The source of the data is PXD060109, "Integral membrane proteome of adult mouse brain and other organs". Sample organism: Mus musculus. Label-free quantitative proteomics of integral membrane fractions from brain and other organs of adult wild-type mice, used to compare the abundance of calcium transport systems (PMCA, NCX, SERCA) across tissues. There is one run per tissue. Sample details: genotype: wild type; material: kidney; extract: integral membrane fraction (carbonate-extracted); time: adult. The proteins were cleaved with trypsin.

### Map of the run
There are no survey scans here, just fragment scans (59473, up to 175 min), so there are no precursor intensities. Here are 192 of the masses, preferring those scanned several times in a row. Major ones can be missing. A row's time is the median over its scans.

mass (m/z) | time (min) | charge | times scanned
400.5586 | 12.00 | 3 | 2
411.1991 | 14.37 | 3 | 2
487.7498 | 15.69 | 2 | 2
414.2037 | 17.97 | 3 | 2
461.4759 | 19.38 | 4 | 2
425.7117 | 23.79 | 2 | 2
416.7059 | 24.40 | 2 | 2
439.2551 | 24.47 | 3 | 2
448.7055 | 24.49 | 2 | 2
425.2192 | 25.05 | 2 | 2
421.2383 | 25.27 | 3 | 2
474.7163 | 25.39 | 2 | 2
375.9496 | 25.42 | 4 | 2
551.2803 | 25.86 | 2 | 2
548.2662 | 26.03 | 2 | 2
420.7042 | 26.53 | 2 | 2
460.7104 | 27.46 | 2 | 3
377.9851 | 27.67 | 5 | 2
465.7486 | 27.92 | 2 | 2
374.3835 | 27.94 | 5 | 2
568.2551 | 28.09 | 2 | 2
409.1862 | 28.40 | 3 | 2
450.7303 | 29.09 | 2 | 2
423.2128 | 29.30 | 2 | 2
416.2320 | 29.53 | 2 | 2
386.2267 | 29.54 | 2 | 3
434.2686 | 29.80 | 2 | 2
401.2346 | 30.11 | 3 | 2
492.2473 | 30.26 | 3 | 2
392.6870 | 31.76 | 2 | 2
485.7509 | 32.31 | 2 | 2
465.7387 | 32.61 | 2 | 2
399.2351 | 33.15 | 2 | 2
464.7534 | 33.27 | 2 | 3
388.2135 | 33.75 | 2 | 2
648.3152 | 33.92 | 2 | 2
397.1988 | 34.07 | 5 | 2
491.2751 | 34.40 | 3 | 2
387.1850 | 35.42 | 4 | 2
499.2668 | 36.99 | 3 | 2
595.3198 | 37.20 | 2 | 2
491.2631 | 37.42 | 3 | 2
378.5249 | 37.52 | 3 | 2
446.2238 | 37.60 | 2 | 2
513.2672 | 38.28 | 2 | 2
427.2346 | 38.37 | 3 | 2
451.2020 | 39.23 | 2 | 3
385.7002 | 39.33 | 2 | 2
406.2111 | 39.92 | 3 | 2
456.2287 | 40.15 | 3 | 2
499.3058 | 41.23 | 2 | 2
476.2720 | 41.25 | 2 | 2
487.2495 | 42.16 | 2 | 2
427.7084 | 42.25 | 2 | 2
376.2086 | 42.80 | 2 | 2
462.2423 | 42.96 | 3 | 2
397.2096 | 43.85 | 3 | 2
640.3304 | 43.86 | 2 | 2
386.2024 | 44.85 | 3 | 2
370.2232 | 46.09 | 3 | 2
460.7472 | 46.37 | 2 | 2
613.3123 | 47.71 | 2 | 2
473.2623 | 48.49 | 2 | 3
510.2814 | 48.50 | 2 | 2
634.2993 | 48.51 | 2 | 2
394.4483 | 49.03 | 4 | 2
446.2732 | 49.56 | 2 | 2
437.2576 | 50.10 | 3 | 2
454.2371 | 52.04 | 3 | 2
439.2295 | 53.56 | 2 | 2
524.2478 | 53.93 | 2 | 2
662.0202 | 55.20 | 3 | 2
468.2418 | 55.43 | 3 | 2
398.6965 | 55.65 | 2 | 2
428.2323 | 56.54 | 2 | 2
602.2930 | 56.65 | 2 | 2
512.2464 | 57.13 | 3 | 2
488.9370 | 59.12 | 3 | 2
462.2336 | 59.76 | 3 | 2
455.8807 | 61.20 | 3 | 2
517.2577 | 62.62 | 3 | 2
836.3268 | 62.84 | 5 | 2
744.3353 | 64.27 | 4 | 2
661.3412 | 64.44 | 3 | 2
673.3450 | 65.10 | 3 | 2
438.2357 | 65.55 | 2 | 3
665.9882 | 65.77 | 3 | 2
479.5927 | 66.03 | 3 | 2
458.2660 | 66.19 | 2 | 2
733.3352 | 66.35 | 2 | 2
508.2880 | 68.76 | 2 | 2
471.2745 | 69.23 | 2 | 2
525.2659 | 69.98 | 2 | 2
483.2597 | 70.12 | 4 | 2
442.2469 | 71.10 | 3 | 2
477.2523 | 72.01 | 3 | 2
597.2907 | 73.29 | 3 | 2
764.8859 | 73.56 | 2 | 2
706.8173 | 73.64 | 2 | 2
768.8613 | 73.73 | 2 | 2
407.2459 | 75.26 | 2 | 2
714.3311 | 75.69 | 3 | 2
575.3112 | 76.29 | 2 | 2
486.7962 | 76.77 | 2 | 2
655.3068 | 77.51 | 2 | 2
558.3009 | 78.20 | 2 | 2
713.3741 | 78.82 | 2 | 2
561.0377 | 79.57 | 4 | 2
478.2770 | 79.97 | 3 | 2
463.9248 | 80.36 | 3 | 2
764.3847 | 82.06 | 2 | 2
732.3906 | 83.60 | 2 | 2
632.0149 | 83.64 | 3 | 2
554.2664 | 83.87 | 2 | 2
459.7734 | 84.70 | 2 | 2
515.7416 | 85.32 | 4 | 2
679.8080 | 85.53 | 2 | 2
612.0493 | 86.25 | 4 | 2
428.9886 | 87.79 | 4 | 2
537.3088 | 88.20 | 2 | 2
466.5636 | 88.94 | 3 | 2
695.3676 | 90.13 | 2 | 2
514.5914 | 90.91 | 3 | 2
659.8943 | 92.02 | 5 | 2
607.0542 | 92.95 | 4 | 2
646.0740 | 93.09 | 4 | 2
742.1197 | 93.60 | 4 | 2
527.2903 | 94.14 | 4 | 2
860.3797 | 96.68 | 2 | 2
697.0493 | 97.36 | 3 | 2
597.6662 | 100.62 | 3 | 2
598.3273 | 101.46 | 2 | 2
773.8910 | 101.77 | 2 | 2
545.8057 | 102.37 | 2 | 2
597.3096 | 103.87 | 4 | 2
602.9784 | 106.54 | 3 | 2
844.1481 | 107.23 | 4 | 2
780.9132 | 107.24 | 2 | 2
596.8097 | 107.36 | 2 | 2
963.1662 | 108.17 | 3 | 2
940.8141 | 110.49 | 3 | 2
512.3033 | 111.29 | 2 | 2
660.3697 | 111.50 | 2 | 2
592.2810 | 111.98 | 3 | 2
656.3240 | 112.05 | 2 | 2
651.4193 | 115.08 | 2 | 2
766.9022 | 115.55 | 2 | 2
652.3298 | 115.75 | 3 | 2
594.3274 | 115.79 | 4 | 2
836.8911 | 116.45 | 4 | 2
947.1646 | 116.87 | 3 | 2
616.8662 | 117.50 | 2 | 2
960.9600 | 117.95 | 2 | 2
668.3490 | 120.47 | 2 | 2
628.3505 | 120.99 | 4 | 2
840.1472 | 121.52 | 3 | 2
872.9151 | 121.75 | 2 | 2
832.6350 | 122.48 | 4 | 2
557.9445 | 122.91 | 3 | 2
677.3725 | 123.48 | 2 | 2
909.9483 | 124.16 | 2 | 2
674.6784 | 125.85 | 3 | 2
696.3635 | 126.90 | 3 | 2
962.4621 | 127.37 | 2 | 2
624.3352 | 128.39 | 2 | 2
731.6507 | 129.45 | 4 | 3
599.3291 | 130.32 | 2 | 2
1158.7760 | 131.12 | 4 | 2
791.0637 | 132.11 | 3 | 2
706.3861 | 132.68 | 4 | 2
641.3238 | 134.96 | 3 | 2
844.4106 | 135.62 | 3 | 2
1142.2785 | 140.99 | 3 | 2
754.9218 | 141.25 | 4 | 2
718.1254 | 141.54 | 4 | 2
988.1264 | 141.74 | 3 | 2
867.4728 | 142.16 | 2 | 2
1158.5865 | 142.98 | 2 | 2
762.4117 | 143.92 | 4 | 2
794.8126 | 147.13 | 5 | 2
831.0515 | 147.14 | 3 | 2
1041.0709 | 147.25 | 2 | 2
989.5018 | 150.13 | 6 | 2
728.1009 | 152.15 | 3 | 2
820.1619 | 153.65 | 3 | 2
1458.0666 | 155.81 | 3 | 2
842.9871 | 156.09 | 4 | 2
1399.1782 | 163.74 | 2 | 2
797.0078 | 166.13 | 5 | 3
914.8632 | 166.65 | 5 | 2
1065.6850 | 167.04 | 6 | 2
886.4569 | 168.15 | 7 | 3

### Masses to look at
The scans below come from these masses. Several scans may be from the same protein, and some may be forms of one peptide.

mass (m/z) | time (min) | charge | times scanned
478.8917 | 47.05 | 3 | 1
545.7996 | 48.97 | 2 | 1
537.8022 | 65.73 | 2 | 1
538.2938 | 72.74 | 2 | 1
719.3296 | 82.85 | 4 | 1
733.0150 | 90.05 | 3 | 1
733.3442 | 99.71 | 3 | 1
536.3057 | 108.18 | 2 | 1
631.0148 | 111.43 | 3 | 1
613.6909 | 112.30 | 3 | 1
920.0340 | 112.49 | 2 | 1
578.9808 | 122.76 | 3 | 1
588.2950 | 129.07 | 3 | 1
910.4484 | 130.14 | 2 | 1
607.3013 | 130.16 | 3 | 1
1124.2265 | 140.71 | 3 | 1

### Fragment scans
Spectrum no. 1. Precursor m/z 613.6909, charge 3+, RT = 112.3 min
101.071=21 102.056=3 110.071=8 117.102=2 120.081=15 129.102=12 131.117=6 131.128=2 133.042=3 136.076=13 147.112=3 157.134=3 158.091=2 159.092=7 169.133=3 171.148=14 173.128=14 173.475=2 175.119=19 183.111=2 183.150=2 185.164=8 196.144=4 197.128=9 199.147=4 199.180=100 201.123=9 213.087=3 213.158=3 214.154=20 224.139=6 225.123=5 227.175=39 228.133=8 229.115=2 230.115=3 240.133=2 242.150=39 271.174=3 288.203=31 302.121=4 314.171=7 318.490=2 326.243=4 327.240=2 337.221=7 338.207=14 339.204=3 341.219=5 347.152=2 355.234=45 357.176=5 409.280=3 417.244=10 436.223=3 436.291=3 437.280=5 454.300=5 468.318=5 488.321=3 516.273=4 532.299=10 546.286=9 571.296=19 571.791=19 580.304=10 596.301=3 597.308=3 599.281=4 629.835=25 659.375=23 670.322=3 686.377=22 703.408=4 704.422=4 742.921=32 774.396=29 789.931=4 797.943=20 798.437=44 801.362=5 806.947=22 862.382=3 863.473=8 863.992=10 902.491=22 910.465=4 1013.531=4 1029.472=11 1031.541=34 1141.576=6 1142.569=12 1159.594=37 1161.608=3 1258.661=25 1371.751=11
Ions assigned: 101.07: immonium Q; 102.06: immonium E; 158.09: y1-NH3; 175.12: y1; 185.16: internal LV-CO; 199.18: a2; 213.16: internal LV; 214.15: internal IQ-CO; 227.18: b2; 228.13: internal VQ; 242.15: internal IQ; 271.17: y2-NH3; 288.20: y2; 326.24: internal LLV; 327.24: a3; 337.22: b3-H2O; 338.21: b3-NH3; 341.22: internal LVQ; 355.23: b3; 357.18: internal VQE; 417.24: y3; 454.30: internal QLLV; 468.32: b4; 516.27: y8++; 546.29: y4; 571.30: y9-H2O++; 571.79: y9-NH3++; 580.30: y9++; 629.84: y10++; 659.38: y5; 686.38: y11++; 703.41: b12-NH3++; 742.92: y12++; 774.40: y6; 797.94: y13-H2O++; 798.44: y13-NH3++; 806.95: y13++; 902.49: y7; 1013.53: y8-H2O; 1031.54: y8; 1141.58: y9-H2O; 1142.57: y9-NH3; 1159.59: y9; 1258.66: y10; 1371.75: y11
Proposed sequence: IIQLLVQEKDLEEIR (almost certain)

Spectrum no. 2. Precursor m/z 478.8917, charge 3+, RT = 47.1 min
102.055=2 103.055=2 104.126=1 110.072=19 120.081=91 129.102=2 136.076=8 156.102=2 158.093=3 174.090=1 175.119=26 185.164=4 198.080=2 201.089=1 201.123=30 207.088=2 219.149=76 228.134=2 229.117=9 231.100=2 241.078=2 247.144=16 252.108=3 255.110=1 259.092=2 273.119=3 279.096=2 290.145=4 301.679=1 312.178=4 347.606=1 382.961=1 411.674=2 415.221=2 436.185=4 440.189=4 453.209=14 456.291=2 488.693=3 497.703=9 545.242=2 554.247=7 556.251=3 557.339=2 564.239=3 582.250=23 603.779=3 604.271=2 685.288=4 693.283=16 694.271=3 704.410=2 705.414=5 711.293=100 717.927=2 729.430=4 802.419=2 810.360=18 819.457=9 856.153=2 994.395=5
Ions assigned: 102.06: immonium E; 110.07: immonium H; 158.09: y1-NH3; 175.12: y1; 201.12: a2; 229.12: b2; 312.18: y2; 411.67: y6++; 440.19: y7++; 488.69: y8-H2O++; 497.70: y8++; 545.24: y9-H2O++; 554.25: y9++; 556.25: y4; 603.78: y10++; 685.29: y5; 994.40: y8
Proposed sequence: DIVLN[Deamidated]GHEDEHR (almost certain)

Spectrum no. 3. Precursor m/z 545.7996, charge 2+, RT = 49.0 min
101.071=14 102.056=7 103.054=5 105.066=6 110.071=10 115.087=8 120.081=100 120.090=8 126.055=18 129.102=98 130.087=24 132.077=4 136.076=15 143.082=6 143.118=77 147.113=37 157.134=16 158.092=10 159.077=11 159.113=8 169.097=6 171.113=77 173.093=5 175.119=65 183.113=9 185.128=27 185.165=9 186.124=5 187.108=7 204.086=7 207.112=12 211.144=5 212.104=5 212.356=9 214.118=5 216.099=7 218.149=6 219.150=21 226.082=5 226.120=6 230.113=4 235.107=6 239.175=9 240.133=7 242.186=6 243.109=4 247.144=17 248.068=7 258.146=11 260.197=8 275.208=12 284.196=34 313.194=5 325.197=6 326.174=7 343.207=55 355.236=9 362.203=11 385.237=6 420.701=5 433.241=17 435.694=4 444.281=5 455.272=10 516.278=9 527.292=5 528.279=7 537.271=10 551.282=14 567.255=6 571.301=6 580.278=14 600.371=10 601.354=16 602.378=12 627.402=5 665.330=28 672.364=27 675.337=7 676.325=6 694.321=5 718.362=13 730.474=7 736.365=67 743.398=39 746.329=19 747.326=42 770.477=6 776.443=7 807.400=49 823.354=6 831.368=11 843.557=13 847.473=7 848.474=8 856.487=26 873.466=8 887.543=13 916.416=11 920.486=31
Ions assigned: 129.10: y1-H2O; 130.09: y1-NH3; 143.12: a2; 147.11: y1; 171.11: b2; 242.19: y2-H2O; 243.11: internal ANG; 260.20: y2; 284.20: b3; 355.24: b4; 551.28: y5; 665.33: y6; 672.36: y7-CH4SO; 718.36: y7-H2O; 736.37: y7; 807.40: y8; 856.49: y9-CH4SO; 920.49: y9
Proposed sequence: AVLAANGSM[Oxidation]LK (almost certain)

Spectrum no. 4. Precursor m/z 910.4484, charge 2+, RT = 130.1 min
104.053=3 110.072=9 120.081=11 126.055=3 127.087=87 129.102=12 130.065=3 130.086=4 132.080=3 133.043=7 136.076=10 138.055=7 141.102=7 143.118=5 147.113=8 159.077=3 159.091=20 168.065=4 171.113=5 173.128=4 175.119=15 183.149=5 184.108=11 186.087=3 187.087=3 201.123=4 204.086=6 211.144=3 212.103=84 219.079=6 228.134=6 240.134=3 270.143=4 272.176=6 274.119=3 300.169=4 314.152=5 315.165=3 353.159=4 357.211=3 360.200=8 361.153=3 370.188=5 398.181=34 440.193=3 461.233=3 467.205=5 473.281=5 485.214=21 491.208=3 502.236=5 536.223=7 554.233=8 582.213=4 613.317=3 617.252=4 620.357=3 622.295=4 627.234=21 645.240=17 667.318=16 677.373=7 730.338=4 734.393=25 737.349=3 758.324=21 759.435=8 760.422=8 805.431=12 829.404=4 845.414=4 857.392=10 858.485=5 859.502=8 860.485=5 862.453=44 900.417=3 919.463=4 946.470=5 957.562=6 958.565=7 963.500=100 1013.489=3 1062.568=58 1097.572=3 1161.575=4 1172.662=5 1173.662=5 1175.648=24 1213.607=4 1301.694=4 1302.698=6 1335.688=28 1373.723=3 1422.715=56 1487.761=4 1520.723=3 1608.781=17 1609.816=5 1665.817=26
Ions assigned: 120.08: immonium F; 127.09: a1; 133.04: immonium C(cam); 143.12: internal LG-CO; 159.08: internal TG; 159.09: immonium W; 171.11: internal LG; 173.13: internal VT-CO; 175.12: y1; 184.11: a2; 186.09: internal GQ; 201.12: internal VT; 212.10: b2; 274.12: internal WS; 360.20: y3; 361.15: internal SC[Carbamidomethyl]L; 370.19: a3; 398.18: b3; 467.21: b4-H2O; 473.28: y4; 485.21: b4; 617.25: a5; 620.36: y5; 627.23: b5-H2O; 645.24: b5; 677.37: y6; 730.34: a6; 734.39: y7; 758.32: b6; 805.43: y8; 829.40: a7; 857.39: b7; 862.45: y9; 946.47: y10-NH3; 963.50: y10; 1062.57: y11; 1175.65: y12; 1335.69: y13; 1422.72: y14; 1608.78: y15; 1665.82: y16
Proposed sequence: [Carbamidomethyl]-PGWSC[Carbamidomethyl]LVTGAGGFLGQR (highly likely)

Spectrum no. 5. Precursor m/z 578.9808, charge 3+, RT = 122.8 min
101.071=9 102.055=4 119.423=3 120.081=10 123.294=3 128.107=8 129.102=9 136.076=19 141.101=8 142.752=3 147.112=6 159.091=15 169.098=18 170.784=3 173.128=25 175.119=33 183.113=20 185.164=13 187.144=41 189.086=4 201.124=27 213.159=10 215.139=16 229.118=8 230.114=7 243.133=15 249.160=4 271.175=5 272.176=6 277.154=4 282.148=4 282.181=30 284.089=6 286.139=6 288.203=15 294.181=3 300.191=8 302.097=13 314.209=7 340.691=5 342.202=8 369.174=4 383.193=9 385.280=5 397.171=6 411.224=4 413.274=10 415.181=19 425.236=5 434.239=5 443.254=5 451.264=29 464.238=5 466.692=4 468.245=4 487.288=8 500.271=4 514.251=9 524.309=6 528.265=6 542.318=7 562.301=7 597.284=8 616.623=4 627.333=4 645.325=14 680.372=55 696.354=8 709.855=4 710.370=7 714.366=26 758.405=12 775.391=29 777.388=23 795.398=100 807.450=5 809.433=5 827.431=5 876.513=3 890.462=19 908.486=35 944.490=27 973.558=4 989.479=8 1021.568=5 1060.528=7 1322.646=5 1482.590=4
Ions assigned: 101.07: immonium Q; 102.06: immonium E; 136.08: immonium Y; 173.13: a2; 175.12: y1; 183.11: b2-H2O; 185.16: internal VL-CO; 201.12: b2; 213.16: internal VL; 215.14: internal LE-CO; 229.12: internal DI; 230.11: internal TQ; 243.13: internal LE; 249.16: internal YL-CO; 271.18: y2-NH3; 277.15: internal YL; 282.18: b3-H2O; 284.09: internal EGD-H2O; 286.14: internal GDI; 288.20: y2; 300.19: b3; 302.10: internal EGD; 314.21: internal TVL; 340.69: y5++; 342.20: internal VLE; 385.28: a4; 413.27: b4; 415.18: internal LEGD; 434.24: y3-NH3; 451.26: y3; 524.31: b5-H2O; 542.32: b5; 562.30: y4-NH3; 680.37: y5; 696.35: b7-H2O; 709.86: y12-NH3++; 714.37: b7; 777.39: y6-H2O; 795.40: y6; 809.43: b8-H2O; 908.49: y7; 1021.57: y8; 1322.65: y11
Proposed sequence: VTVLEGDILDTQYLR (almost certain)

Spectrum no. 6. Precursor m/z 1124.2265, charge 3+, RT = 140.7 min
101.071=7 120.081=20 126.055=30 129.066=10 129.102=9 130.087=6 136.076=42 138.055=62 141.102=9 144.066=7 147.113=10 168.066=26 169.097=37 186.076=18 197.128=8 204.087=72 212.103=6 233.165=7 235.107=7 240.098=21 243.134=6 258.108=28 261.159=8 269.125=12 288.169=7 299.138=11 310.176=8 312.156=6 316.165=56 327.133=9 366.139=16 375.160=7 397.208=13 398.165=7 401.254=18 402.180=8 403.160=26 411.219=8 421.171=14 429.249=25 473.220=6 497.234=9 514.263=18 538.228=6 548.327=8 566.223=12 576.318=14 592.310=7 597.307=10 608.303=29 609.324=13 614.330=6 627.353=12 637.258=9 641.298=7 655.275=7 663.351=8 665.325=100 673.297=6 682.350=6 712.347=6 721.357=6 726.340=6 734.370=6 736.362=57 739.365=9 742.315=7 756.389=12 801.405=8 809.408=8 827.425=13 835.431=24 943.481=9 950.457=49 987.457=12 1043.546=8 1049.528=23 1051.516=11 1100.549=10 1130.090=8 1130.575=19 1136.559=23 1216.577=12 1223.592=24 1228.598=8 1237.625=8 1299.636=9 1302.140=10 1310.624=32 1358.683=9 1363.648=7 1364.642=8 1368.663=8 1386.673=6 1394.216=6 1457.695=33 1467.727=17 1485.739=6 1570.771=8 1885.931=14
Ions assigned: 101.07: immonium Q; 120.08: immonium F; 129.07: internal AG; 129.10: y1-H2O; 130.09: y1-NH3; 136.08: immonium Y; 141.10: internal PA-CO; 147.11: y1; 169.10: internal PA; 197.13: internal VP; 212.10: internal PN; 233.17: internal FI-CO; 235.11: internal FS; 243.13: internal LE; 261.16: internal FI; 269.13: b3-H2O; 310.18: y2; 316.17: internal PAF; 397.21: y3; 402.18: internal C[Carbamidomethyl]IQ; 429.25: internal PAFI; 473.22: internal AC[Carbamidomethyl]IQ; 497.23: b5-NH3; 514.26: b5; 576.32: internal PAFIF; 608.30: y5; 627.35: b6; 663.35: internal PAFIFS; 665.33: y6; 736.36: y7; 739.37: b7-NH3; 756.39: b7; 809.41: b8-H2O; 827.43: b8; 835.43: y8; 950.46: y9; 987.46: b9; 1049.53: y10; 1100.55: b10; 1136.56: y11; 1223.59: y12; 1228.60: b11; 1299.64: b12; 1310.62: y13; 1358.68: a13; 1368.66: b13-H2O; 1386.67: b13; 1457.70: y14; 1467.73: b14-H2O; 1485.74: b14; 1570.77: y15; 1885.93: y18
Proposed sequence: GTQNLLEAC[Carbamidomethyl]IQASVPAFIFSSSVDVAGPNSYK (almost certain)

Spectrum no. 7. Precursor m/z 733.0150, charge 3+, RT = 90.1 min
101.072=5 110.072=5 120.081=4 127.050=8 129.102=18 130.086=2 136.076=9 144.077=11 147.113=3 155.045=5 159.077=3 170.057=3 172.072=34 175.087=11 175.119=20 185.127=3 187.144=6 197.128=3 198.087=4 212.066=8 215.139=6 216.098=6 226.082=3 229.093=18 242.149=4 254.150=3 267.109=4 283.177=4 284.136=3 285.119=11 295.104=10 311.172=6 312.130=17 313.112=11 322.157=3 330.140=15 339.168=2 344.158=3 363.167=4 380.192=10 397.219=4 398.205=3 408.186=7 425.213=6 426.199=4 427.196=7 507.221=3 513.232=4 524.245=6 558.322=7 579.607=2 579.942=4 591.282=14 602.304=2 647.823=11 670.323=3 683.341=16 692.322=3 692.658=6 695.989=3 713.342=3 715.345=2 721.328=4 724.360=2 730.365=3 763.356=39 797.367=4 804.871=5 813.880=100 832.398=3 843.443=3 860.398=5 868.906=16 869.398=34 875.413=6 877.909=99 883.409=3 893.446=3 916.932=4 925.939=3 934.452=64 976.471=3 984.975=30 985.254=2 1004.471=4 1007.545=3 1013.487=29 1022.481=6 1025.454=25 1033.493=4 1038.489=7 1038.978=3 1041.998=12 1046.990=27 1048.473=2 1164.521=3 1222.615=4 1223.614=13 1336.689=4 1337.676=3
Ions assigned: 101.07: immonium Q; 136.08: immonium Y; 144.08: a2; 155.05: b2-NH3; 159.08: internal GT; 172.07: b2; 175.12: y1; 185.13: internal AL; 187.14: internal TL-CO; 197.13: internal TL-H2O; 198.09: internal GGT-H2O; 212.07: b3-NH3; 215.14: internal TL; 216.10: internal GGT; 229.09: b3; 242.15: internal LQ; 312.13: b4-H2O; 313.11: b4-NH3; 330.14: b4; 344.16: y3-NH3; 425.21: b5-H2O; 426.20: b5-NH3; 507.22: y4-NH3; 513.23: y8++; 524.25: y4; 591.28: y9++; 647.82: y10++; 683.34: y11++; 692.32: b13-NH3++; 763.36: y12++; 797.37: y6; 804.87: y13-H2O++; 813.88: y13++; 868.91: y14-H2O++; 869.40: y14-NH3++; 877.91: y14++; 925.94: y15-NH3++; 934.45: y15++; 976.47: y16-NH3++; 984.98: y16++; 1013.49: y17++; 1025.45: y8; 1033.49: y18-NH3++; 1042.00: y18++; 1164.52: y9-NH3
Proposed sequence: NGGTLQTC[Carbamidomethyl]ALRPMC[Carbamidomethyl]IYGER (almost certain)

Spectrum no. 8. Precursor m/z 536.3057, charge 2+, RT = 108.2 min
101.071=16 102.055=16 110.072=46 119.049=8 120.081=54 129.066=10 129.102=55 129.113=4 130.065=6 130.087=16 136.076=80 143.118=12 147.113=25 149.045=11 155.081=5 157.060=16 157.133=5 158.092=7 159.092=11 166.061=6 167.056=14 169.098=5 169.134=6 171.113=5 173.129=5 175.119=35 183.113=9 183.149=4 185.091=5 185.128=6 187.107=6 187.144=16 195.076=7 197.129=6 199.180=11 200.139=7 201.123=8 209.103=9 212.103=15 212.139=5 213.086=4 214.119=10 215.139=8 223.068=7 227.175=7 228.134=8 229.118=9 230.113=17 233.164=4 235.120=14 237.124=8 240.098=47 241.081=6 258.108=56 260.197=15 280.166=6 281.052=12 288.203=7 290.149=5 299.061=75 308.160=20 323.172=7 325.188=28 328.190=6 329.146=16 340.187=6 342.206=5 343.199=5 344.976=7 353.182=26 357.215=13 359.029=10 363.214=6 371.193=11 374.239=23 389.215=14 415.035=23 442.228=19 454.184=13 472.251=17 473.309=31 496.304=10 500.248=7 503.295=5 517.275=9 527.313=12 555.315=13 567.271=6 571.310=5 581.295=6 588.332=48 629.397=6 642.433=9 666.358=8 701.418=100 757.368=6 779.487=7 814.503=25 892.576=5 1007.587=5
Ions assigned: 101.07: immonium Q; 129.07: a1; 129.10: y1-H2O; 130.09: y1-NH3; 147.11: y1; 157.06: b1; 230.11: a2; 240.10: b2-H2O; 241.08: b2-NH3; 258.11: b2; 260.20: y2; 329.15: internal DVN; 342.21: y6-H2O++; 343.20: a3; 353.18: b3-H2O; 357.22: y3-NH3; 371.19: b3; 374.24: y3; 442.23: internal LDVN; 473.31: y4; 571.31: y5-NH3; 581.30: b5-H2O; 588.33: y5; 701.42: y6; 814.50: y7
Proposed sequence: [Formyl]-QTILDVNLK (highly likely)

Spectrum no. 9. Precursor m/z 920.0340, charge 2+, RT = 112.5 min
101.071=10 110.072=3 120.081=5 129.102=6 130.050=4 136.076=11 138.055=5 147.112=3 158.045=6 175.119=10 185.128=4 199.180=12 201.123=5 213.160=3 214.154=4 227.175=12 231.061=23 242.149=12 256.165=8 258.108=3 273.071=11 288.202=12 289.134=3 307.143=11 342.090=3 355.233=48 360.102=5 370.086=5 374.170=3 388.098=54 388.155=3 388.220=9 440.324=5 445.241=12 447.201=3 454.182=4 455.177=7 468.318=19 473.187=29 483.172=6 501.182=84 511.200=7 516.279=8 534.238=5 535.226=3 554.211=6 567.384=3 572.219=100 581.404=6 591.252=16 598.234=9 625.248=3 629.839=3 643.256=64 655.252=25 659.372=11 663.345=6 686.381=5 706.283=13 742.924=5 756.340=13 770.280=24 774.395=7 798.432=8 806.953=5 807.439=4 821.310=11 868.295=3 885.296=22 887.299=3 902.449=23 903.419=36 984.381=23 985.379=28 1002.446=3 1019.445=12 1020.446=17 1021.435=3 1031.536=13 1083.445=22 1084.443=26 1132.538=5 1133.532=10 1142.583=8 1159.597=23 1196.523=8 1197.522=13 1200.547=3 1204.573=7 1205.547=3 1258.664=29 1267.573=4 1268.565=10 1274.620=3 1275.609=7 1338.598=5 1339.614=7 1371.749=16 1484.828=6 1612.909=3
Same neutral mass as scan 1, in a different charge state and at about the same time. Recurring here: scan 1's y8++, y9, y10, y10++, y11, y11++, y12++ and y13++.
Ions assigned: 101.07: immonium Q; 175.12: y1; 199.18: a2; 227.18: b2; 288.20: y2; 355.23: b3; 440.32: a4; 468.32: b4; 516.28: y8++; 581.40: b5; 629.84: y10++; 659.37: y5; 686.38: y11++; 742.92: y12++; 774.40: y6; 798.43: y13-NH3++; 806.95: y13++; 1031.54: y8; 1142.58: y9-NH3; 1159.60: y9; 1258.66: y10; 1371.75: y11; 1484.83: y12; 1612.91: y13
Proposed sequence: IIQLLVQEKDLEEIR (almost certain)

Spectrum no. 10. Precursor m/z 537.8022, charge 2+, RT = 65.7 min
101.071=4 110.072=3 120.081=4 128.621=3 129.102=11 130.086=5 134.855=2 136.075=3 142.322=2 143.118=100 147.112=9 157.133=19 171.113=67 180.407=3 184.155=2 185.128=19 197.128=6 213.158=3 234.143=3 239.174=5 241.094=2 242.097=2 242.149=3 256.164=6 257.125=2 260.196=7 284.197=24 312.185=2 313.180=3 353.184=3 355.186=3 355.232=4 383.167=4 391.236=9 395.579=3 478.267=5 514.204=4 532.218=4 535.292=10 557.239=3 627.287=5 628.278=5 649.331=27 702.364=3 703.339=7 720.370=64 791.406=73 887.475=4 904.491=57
Compared with scan 3, the neutral mass is about 15.99 Da lighter. The peaks in common include scan 3's b2, b3, b4, y1 and y2. Moved by the same mass: scan 3's y5 to 535.29, y6 to 649.33, y7 to 720.37, y8 to 791.41, y9 to 904.49.
Ions assigned: 129.10: y1-H2O; 130.09: y1-NH3; 143.12: a2; 147.11: y1; 157.13: internal LA-CO; 171.11: b2; 185.13: internal LA; 213.16: internal VL; 256.16: internal LAA; 257.13: internal AAN; 260.20: y2; 284.20: b3; 355.23: b4; 391.24: y3; 478.27: y4; 535.29: y5; 649.33: y6; 702.36: y7-H2O; 703.34: y7-NH3; 720.37: y7; 791.41: y8; 904.49: y9
Proposed sequence: AVLAANGSMLK (almost certain)

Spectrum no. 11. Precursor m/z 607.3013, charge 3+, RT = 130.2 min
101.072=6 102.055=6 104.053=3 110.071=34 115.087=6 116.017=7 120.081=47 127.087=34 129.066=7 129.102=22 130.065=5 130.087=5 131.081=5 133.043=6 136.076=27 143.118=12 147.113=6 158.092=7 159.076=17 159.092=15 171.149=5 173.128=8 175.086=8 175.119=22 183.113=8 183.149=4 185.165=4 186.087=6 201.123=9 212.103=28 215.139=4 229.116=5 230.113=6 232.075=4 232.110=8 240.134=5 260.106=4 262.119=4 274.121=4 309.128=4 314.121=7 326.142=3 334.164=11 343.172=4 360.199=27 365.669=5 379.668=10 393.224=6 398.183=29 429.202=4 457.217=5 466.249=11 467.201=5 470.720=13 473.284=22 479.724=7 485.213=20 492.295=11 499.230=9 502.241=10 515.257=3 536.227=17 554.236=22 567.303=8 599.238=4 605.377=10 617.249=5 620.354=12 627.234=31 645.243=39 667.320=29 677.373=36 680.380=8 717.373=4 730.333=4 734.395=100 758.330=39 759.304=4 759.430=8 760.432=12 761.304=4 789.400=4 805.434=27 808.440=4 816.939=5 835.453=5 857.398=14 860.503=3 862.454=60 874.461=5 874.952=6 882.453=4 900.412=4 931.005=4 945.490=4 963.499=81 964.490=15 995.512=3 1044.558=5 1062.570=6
Same neutral mass as scan 4, at another charge and at about the same time. Recurring here: scan 4's y4, y5, y6, y7, y8, y9, y10 and y11.
Ions assigned: 101.07: immonium Q; 120.08: immonium F; 127.09: a1; 129.07: internal GA; 131.08: internal TG-CO; 133.04: immonium C(cam); 158.09: y1-NH3; 159.08: internal TG; 159.09: immonium W; 173.13: internal VT-CO; 175.12: y1; 183.11: internal VT-H2O; 186.09: internal GQ; 201.12: internal VT; 212.10: b2; 230.11: internal TGA; 262.12: internal GGF; 274.12: internal WS; 343.17: y3-NH3; 360.20: y3; 398.18: b3; 457.22: a4; 467.20: b4-H2O; 473.28: y4; 485.21: b4; 617.25: a5; 620.35: y5; 627.23: b5-H2O; 645.24: b5; 677.37: y6; 717.37: y7-NH3; 730.33: a6; 734.40: y7; 758.33: b6; 805.43: y8; 857.40: b7; 862.45: y9; 945.49: y10-H2O; 963.50: y10; 1044.56: y11-H2O; 1062.57: y11
Proposed sequence: [Carbamidomethyl]-PGWSC[Carbamidomethyl]LVTGAGGFLGQR (more likely than not)

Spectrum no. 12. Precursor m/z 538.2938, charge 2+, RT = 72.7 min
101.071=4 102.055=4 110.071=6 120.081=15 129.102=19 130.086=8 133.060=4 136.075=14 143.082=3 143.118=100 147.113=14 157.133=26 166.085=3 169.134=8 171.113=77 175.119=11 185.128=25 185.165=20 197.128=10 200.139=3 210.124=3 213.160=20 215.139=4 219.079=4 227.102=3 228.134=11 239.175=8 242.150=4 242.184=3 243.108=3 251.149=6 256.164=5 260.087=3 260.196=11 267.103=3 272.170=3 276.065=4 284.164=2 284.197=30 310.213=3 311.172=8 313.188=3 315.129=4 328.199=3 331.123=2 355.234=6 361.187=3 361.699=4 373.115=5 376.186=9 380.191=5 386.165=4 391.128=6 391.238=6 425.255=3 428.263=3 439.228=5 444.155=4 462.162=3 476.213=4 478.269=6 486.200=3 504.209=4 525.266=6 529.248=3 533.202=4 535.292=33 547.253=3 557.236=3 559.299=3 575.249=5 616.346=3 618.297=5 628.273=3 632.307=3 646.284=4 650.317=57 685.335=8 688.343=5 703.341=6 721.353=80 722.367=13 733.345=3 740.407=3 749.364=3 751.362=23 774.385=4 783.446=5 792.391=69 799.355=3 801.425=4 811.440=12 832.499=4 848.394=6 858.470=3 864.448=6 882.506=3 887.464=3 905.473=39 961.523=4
Relative to scan 10, the neutral mass is about 0.98 Da heavier. The peaks in common include scan 10's b2, b3, b4, y1, y2, y3, y4 and y5. Shifted by that mass: scan 10's y6 to 650.32, y7 to 721.35, y8 to 792.39, y9 to 905.47.
Ions assigned: 129.10: y1-H2O; 130.09: y1-NH3; 143.08: internal AA; 143.12: a2; 147.11: y1; 157.13: internal LA-CO; 171.11: b2; 185.13: internal LA; 185.17: internal VL-CO; 213.16: internal VL; 219.08: internal SM; 242.18: y2-H2O; 256.16: internal LAA; 260.09: internal N[Deamidated]GS; 260.20: y2; 284.20: b3; 315.13: internal AAN[Deamidated]G; 331.12: internal AN[Deamidated]GS; 355.23: b4; 391.13: internal N[Deamidated]GSM; 391.24: y3; 478.27: y4; 535.29: y5; 632.31: y6-H2O; 650.32: y6; 703.34: y7-H2O; 721.35: y7; 774.39: y8-H2O; 792.39: y8; 887.46: y9-H2O; 905.47: y9
Proposed sequence: AVLAAN[Deamidated]GSMLK (almost certain)

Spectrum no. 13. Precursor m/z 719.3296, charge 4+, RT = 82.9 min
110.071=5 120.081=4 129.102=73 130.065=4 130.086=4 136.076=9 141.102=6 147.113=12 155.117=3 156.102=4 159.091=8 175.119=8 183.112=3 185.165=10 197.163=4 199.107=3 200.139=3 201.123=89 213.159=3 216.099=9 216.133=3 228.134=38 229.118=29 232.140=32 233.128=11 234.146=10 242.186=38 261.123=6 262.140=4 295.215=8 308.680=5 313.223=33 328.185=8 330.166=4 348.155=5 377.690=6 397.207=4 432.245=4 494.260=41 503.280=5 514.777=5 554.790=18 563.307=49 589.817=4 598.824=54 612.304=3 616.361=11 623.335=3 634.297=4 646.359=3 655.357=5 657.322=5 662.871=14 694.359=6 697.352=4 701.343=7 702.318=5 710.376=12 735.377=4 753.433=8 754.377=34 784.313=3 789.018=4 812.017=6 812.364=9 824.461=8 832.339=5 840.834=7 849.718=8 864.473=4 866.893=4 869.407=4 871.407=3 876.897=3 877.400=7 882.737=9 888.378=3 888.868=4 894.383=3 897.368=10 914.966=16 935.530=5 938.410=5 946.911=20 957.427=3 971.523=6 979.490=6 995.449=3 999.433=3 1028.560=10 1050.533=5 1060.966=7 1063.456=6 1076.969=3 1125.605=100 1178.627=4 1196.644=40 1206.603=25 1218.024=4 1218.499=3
Ions assigned: 110.07: immonium H; 129.10: y1-H2O; 130.09: y1-NH3; 136.08: immonium Y; 147.11: y1; 159.09: immonium W; 199.11: y3++; 201.12: a2; 216.13: y2-H2O; 229.12: b2; 234.15: y2; 328.19: b3; 348.16: internal PYS; 377.69: y6++; 397.21: y3; 494.26: y4; 657.32: y5; 754.38: y6; 812.02: y20+++; 849.72: y21+++; 866.89: b15++; 869.41: y7; 876.90: y14++; 882.74: y22+++; 938.41: y8-H2O; 1060.97: b18++; 1063.46: y17++
Proposed sequence: DIVLNGHEDEHRESTWSDPYPYSK (almost certain)
Probably mixed in: IKAPGFAHLAGLDK, charge 2, m/z 719.41; its peaks: 242.19: b2; 262.14: y2; 313.22: b3; 432.25: y4; 503.28: y5; 616.36: y6; 824.46: y8; 1125.61: y11; 1196.64: y12

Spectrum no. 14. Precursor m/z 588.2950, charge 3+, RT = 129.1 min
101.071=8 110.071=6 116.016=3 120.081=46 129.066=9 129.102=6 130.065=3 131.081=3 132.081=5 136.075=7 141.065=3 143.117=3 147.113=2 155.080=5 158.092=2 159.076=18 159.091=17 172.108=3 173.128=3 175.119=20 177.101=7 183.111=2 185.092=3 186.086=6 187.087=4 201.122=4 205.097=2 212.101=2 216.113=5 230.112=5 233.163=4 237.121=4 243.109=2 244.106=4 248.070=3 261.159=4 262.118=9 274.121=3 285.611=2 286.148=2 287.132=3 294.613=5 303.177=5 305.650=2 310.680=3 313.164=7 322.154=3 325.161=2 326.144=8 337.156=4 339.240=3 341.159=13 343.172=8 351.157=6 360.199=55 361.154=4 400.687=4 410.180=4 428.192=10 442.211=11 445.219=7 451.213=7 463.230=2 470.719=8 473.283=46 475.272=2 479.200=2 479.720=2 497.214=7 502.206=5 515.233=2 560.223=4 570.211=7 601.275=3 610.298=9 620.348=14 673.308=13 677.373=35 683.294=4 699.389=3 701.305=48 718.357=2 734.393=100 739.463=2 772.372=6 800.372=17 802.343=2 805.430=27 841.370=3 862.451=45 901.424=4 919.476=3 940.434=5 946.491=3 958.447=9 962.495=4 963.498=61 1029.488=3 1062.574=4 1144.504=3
Against scan 4, this peptide measures about 57.02 Da lighter. Shared peaks include scan 4's y4, y5, y6, y7, y8, y9, y10 and y11. Shifted by that mass: that scan's b2 to 155.08, b3 to 341.16, b4 to 428.19, b6 to 701.31, b7 to 800.37.
Ions assigned: 101.07: immonium Q; 120.08: immonium F; 129.07: internal GA; 131.08: internal TG-CO; 141.07: internal TG-H2O; 155.08: b2; 158.09: y1-NH3; 159.08: internal TG; 159.09: immonium W; 173.13: internal VT-CO; 175.12: y1; 177.10: internal GF-CO; 183.11: internal VT-H2O; 186.09: internal GQ; 201.12: internal VT; 205.10: internal GF; 212.10: internal TGA-H2O; 216.11: internal GW-CO; 230.11: internal TGA; 233.16: internal FL-CO; 243.11: internal GAGG; 244.11: internal GW; 248.07: internal SC[Carbamidomethyl]; 261.16: internal FL; 262.12: internal GGF; 274.12: internal C[Carbamidomethyl]L; 286.15: y2-NH3; 287.13: internal TGAG; 303.18: y2; 310.68: y5++; 313.16: a3; 341.16: b3; 343.17: y3-NH3; 360.20: y3; 361.15: internal SC[Carbamidomethyl]L; 410.18: b4-H2O; 428.19: b4; 473.28: y4; 570.21: b5-H2O; 620.35: y5; 673.31: a6; 677.37: y6; 683.29: b6-H2O; 701.31: b6; 734.39: y7; 800.37: b7; 805.43: y8; 862.45: y9; 901.42: b8; 940.43: b9-H2O; 958.45: b9; 963.50: y10; 1029.49: b10; 1062.57: y11
Proposed sequence: PGWSC[Carbamidomethyl]LVTGAGGFLGQR (almost certain)

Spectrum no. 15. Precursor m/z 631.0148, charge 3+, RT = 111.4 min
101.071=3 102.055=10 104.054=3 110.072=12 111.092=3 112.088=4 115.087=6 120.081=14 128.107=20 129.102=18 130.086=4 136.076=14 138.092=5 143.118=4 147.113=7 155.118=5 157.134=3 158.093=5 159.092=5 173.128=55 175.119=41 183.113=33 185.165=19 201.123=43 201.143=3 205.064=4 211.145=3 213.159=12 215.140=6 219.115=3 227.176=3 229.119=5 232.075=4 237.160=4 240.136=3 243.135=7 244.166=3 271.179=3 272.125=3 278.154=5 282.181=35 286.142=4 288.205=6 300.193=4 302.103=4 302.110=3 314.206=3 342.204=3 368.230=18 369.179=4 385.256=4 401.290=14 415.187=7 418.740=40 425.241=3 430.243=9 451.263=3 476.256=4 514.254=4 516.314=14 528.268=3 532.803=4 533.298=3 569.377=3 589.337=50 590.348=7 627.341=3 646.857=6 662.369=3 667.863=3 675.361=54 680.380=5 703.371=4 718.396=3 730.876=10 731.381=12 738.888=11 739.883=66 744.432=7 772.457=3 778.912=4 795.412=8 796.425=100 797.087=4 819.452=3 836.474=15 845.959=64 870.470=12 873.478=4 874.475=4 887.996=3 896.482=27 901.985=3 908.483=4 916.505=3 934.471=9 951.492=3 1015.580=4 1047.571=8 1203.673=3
Compared with scan 5, this peptide measures about 156.10 Da heavier. Recurring here: that scan's b2, b3 and y1. Moved by the same mass, divided by the ion's charge: scan 5's y5 to 836.47 (y6 here), y5++ to 418.74 (y6++ here), y6 to 951.49 (y7 here).
Ions assigned: 101.07: immonium Q; 102.06: immonium E; 112.09: immonium R-NH3; 136.08: immonium Y; 158.09: y1-NH3; 173.13: a2; 175.12: y1; 183.11: b2-H2O; 185.17: internal VL-CO; 201.12: b2; 213.16: internal VL; 215.14: internal LE-CO; 227.18: internal IL; 229.12: internal DI; 243.14: internal LE; 282.18: b3-H2O; 286.14: internal GDI; 300.19: b3; 314.21: internal TVL; 342.20: internal VLE; 418.74: y6++; 476.26: y7++; 589.34: y9++; 646.86: y10++; 675.36: y11++; 718.40: y5-NH3; 730.88: y12-H2O++; 731.38: y12-H2O++ iso1; 739.88: y12++; 796.43: y13++; 819.45: y6-NH3; 836.47: y6; 845.96: y14++; 896.48: y15++; 934.47: y7-NH3; 951.49: y7
Proposed sequence: VTVLEGDILDTQYLRR (almost certain)

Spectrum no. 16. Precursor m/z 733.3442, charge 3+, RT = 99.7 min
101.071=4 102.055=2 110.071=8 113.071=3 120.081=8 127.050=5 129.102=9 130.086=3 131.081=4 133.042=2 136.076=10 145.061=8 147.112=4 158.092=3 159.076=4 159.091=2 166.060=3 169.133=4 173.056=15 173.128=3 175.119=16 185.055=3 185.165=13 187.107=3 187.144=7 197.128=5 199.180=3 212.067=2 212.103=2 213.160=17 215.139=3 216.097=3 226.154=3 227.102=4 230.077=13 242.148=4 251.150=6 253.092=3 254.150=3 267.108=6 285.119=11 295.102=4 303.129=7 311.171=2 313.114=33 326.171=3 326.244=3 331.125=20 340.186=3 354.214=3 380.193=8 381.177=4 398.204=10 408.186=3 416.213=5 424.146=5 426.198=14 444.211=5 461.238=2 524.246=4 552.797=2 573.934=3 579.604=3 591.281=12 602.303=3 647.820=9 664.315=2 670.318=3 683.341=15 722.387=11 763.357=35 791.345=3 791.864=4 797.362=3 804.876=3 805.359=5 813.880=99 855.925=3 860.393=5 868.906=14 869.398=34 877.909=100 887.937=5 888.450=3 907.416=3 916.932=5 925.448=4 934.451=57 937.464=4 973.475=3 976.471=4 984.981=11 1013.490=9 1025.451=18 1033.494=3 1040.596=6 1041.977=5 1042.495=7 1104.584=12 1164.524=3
Against scan 7, this peptide measures about 0.99 Da heavier. The peaks in common include scan 7's y10++, y11++, y12++, y13++, y14++, y15++, y16++ and y17++. Shifted by that mass: that scan's b2 to 173.06, b3 to 230.08, b4 to 331.13.
Ions assigned: 101.07: immonium Q; 102.06: immonium E; 131.08: internal GT-CO; 133.04: immonium C(cam); 136.08: immonium Y; 145.06: a2; 158.09: y1-NH3; 159.08: internal GT; 173.06: b2; 175.12: y1; 187.14: internal TL-CO; 197.13: internal TL-H2O; 212.07: b3-H2O; 215.14: internal TL; 216.10: internal GGT; 230.08: b3; 242.15: internal LQ; 303.13: a4; 313.11: b4-H2O; 331.13: b4; 416.21: a5; 426.20: b5-H2O; 444.21: b5; 524.25: y4; 591.28: y9++; 647.82: y10++; 683.34: y11++; 763.36: y12++; 797.36: y6; 804.88: y13-H2O++; 813.88: y13++; 868.91: y14-H2O++; 869.40: y14-NH3++; 877.91: y14++; 925.45: y15-H2O++; 934.45: y15++; 976.47: y16-NH3++; 984.98: y16++; 1013.49: y17++; 1025.45: y8; 1164.52: y9-NH3
Proposed sequence: N[Deamidated]GGTLQTC[Carbamidomethyl]ALRPMC[Carbamidomethyl]IYGER (highly likely)

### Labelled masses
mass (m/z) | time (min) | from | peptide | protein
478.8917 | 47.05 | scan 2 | DIVLN[Deamidated]GHEDEHR | Hsd3b3
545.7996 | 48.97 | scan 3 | AVLAANGSM[Oxidation]LK | Hsd3b3 (or a close relative)
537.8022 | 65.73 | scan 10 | AVLAANGSMLK | Hsd3b3 (or a close relative)
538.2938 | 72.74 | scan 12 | AVLAAN[Deamidated]GSMLK | Hsd3b3 (or a close relative)
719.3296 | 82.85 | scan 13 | DIVLNGHEDEHRESTWSDPYPYSK | Hsd3b3
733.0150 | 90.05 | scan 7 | NGGTLQTC[Carbamidomethyl]ALRPMC[Carbamidomethyl]IYGER | Hsd3b3 (or a close relative)
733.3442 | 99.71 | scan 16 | N[Deamidated]GGTLQTC[Carbamidomethyl]ALRPMC[Carbamidomethyl]IYGER | Hsd3b3 (or a close relative)
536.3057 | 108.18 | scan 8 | [Formyl]-QTILDVNLK | Hsd3b3 (or a close relative)
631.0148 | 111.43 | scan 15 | VTVLEGDILDTQYLRR | Hsd3b3 (or a close relative)
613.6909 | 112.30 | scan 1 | IIQLLVQEKDLEEIR | Hsd3b3
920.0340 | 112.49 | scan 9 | IIQLLVQEKDLEEIR | Hsd3b3
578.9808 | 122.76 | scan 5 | VTVLEGDILDTQYLR | Hsd3b3 (or a close relative)
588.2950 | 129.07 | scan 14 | PGWSC[Carbamidomethyl]LVTGAGGFLGQR | Hsd3b3 (or a close relative)
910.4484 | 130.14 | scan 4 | [Carbamidomethyl]-PGWSC[Carbamidomethyl]LVTGAGGFLGQR | Hsd3b3 (or a close relative)
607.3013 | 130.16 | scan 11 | [Carbamidomethyl]-PGWSC[Carbamidomethyl]LVTGAGGFLGQR (uncertain) | Hsd3b3 (or a close relative), if the peptide is right
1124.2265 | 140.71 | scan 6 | GTQNLLEAC[Carbamidomethyl]IQASVPAFIFSSSVDVAGPNSYK | Hsd3b3 (or a close relative)

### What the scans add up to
- Scans 1, 2, 3, 4, 5, 6, 7, 8, 9, 10, 12, 13, 14, 15 and 16: 10 peptides of 3 beta-hydroxysteroid dehydrogenase/Delta 5-->4-isomerase type 3 (Hsd3b3, P26150). These scans cover residues 2-33, 56-71, 95-159 and 165-194 of its 373 residues. 7 of the peptides could also come from a close relative. Scan 11 may belong here too.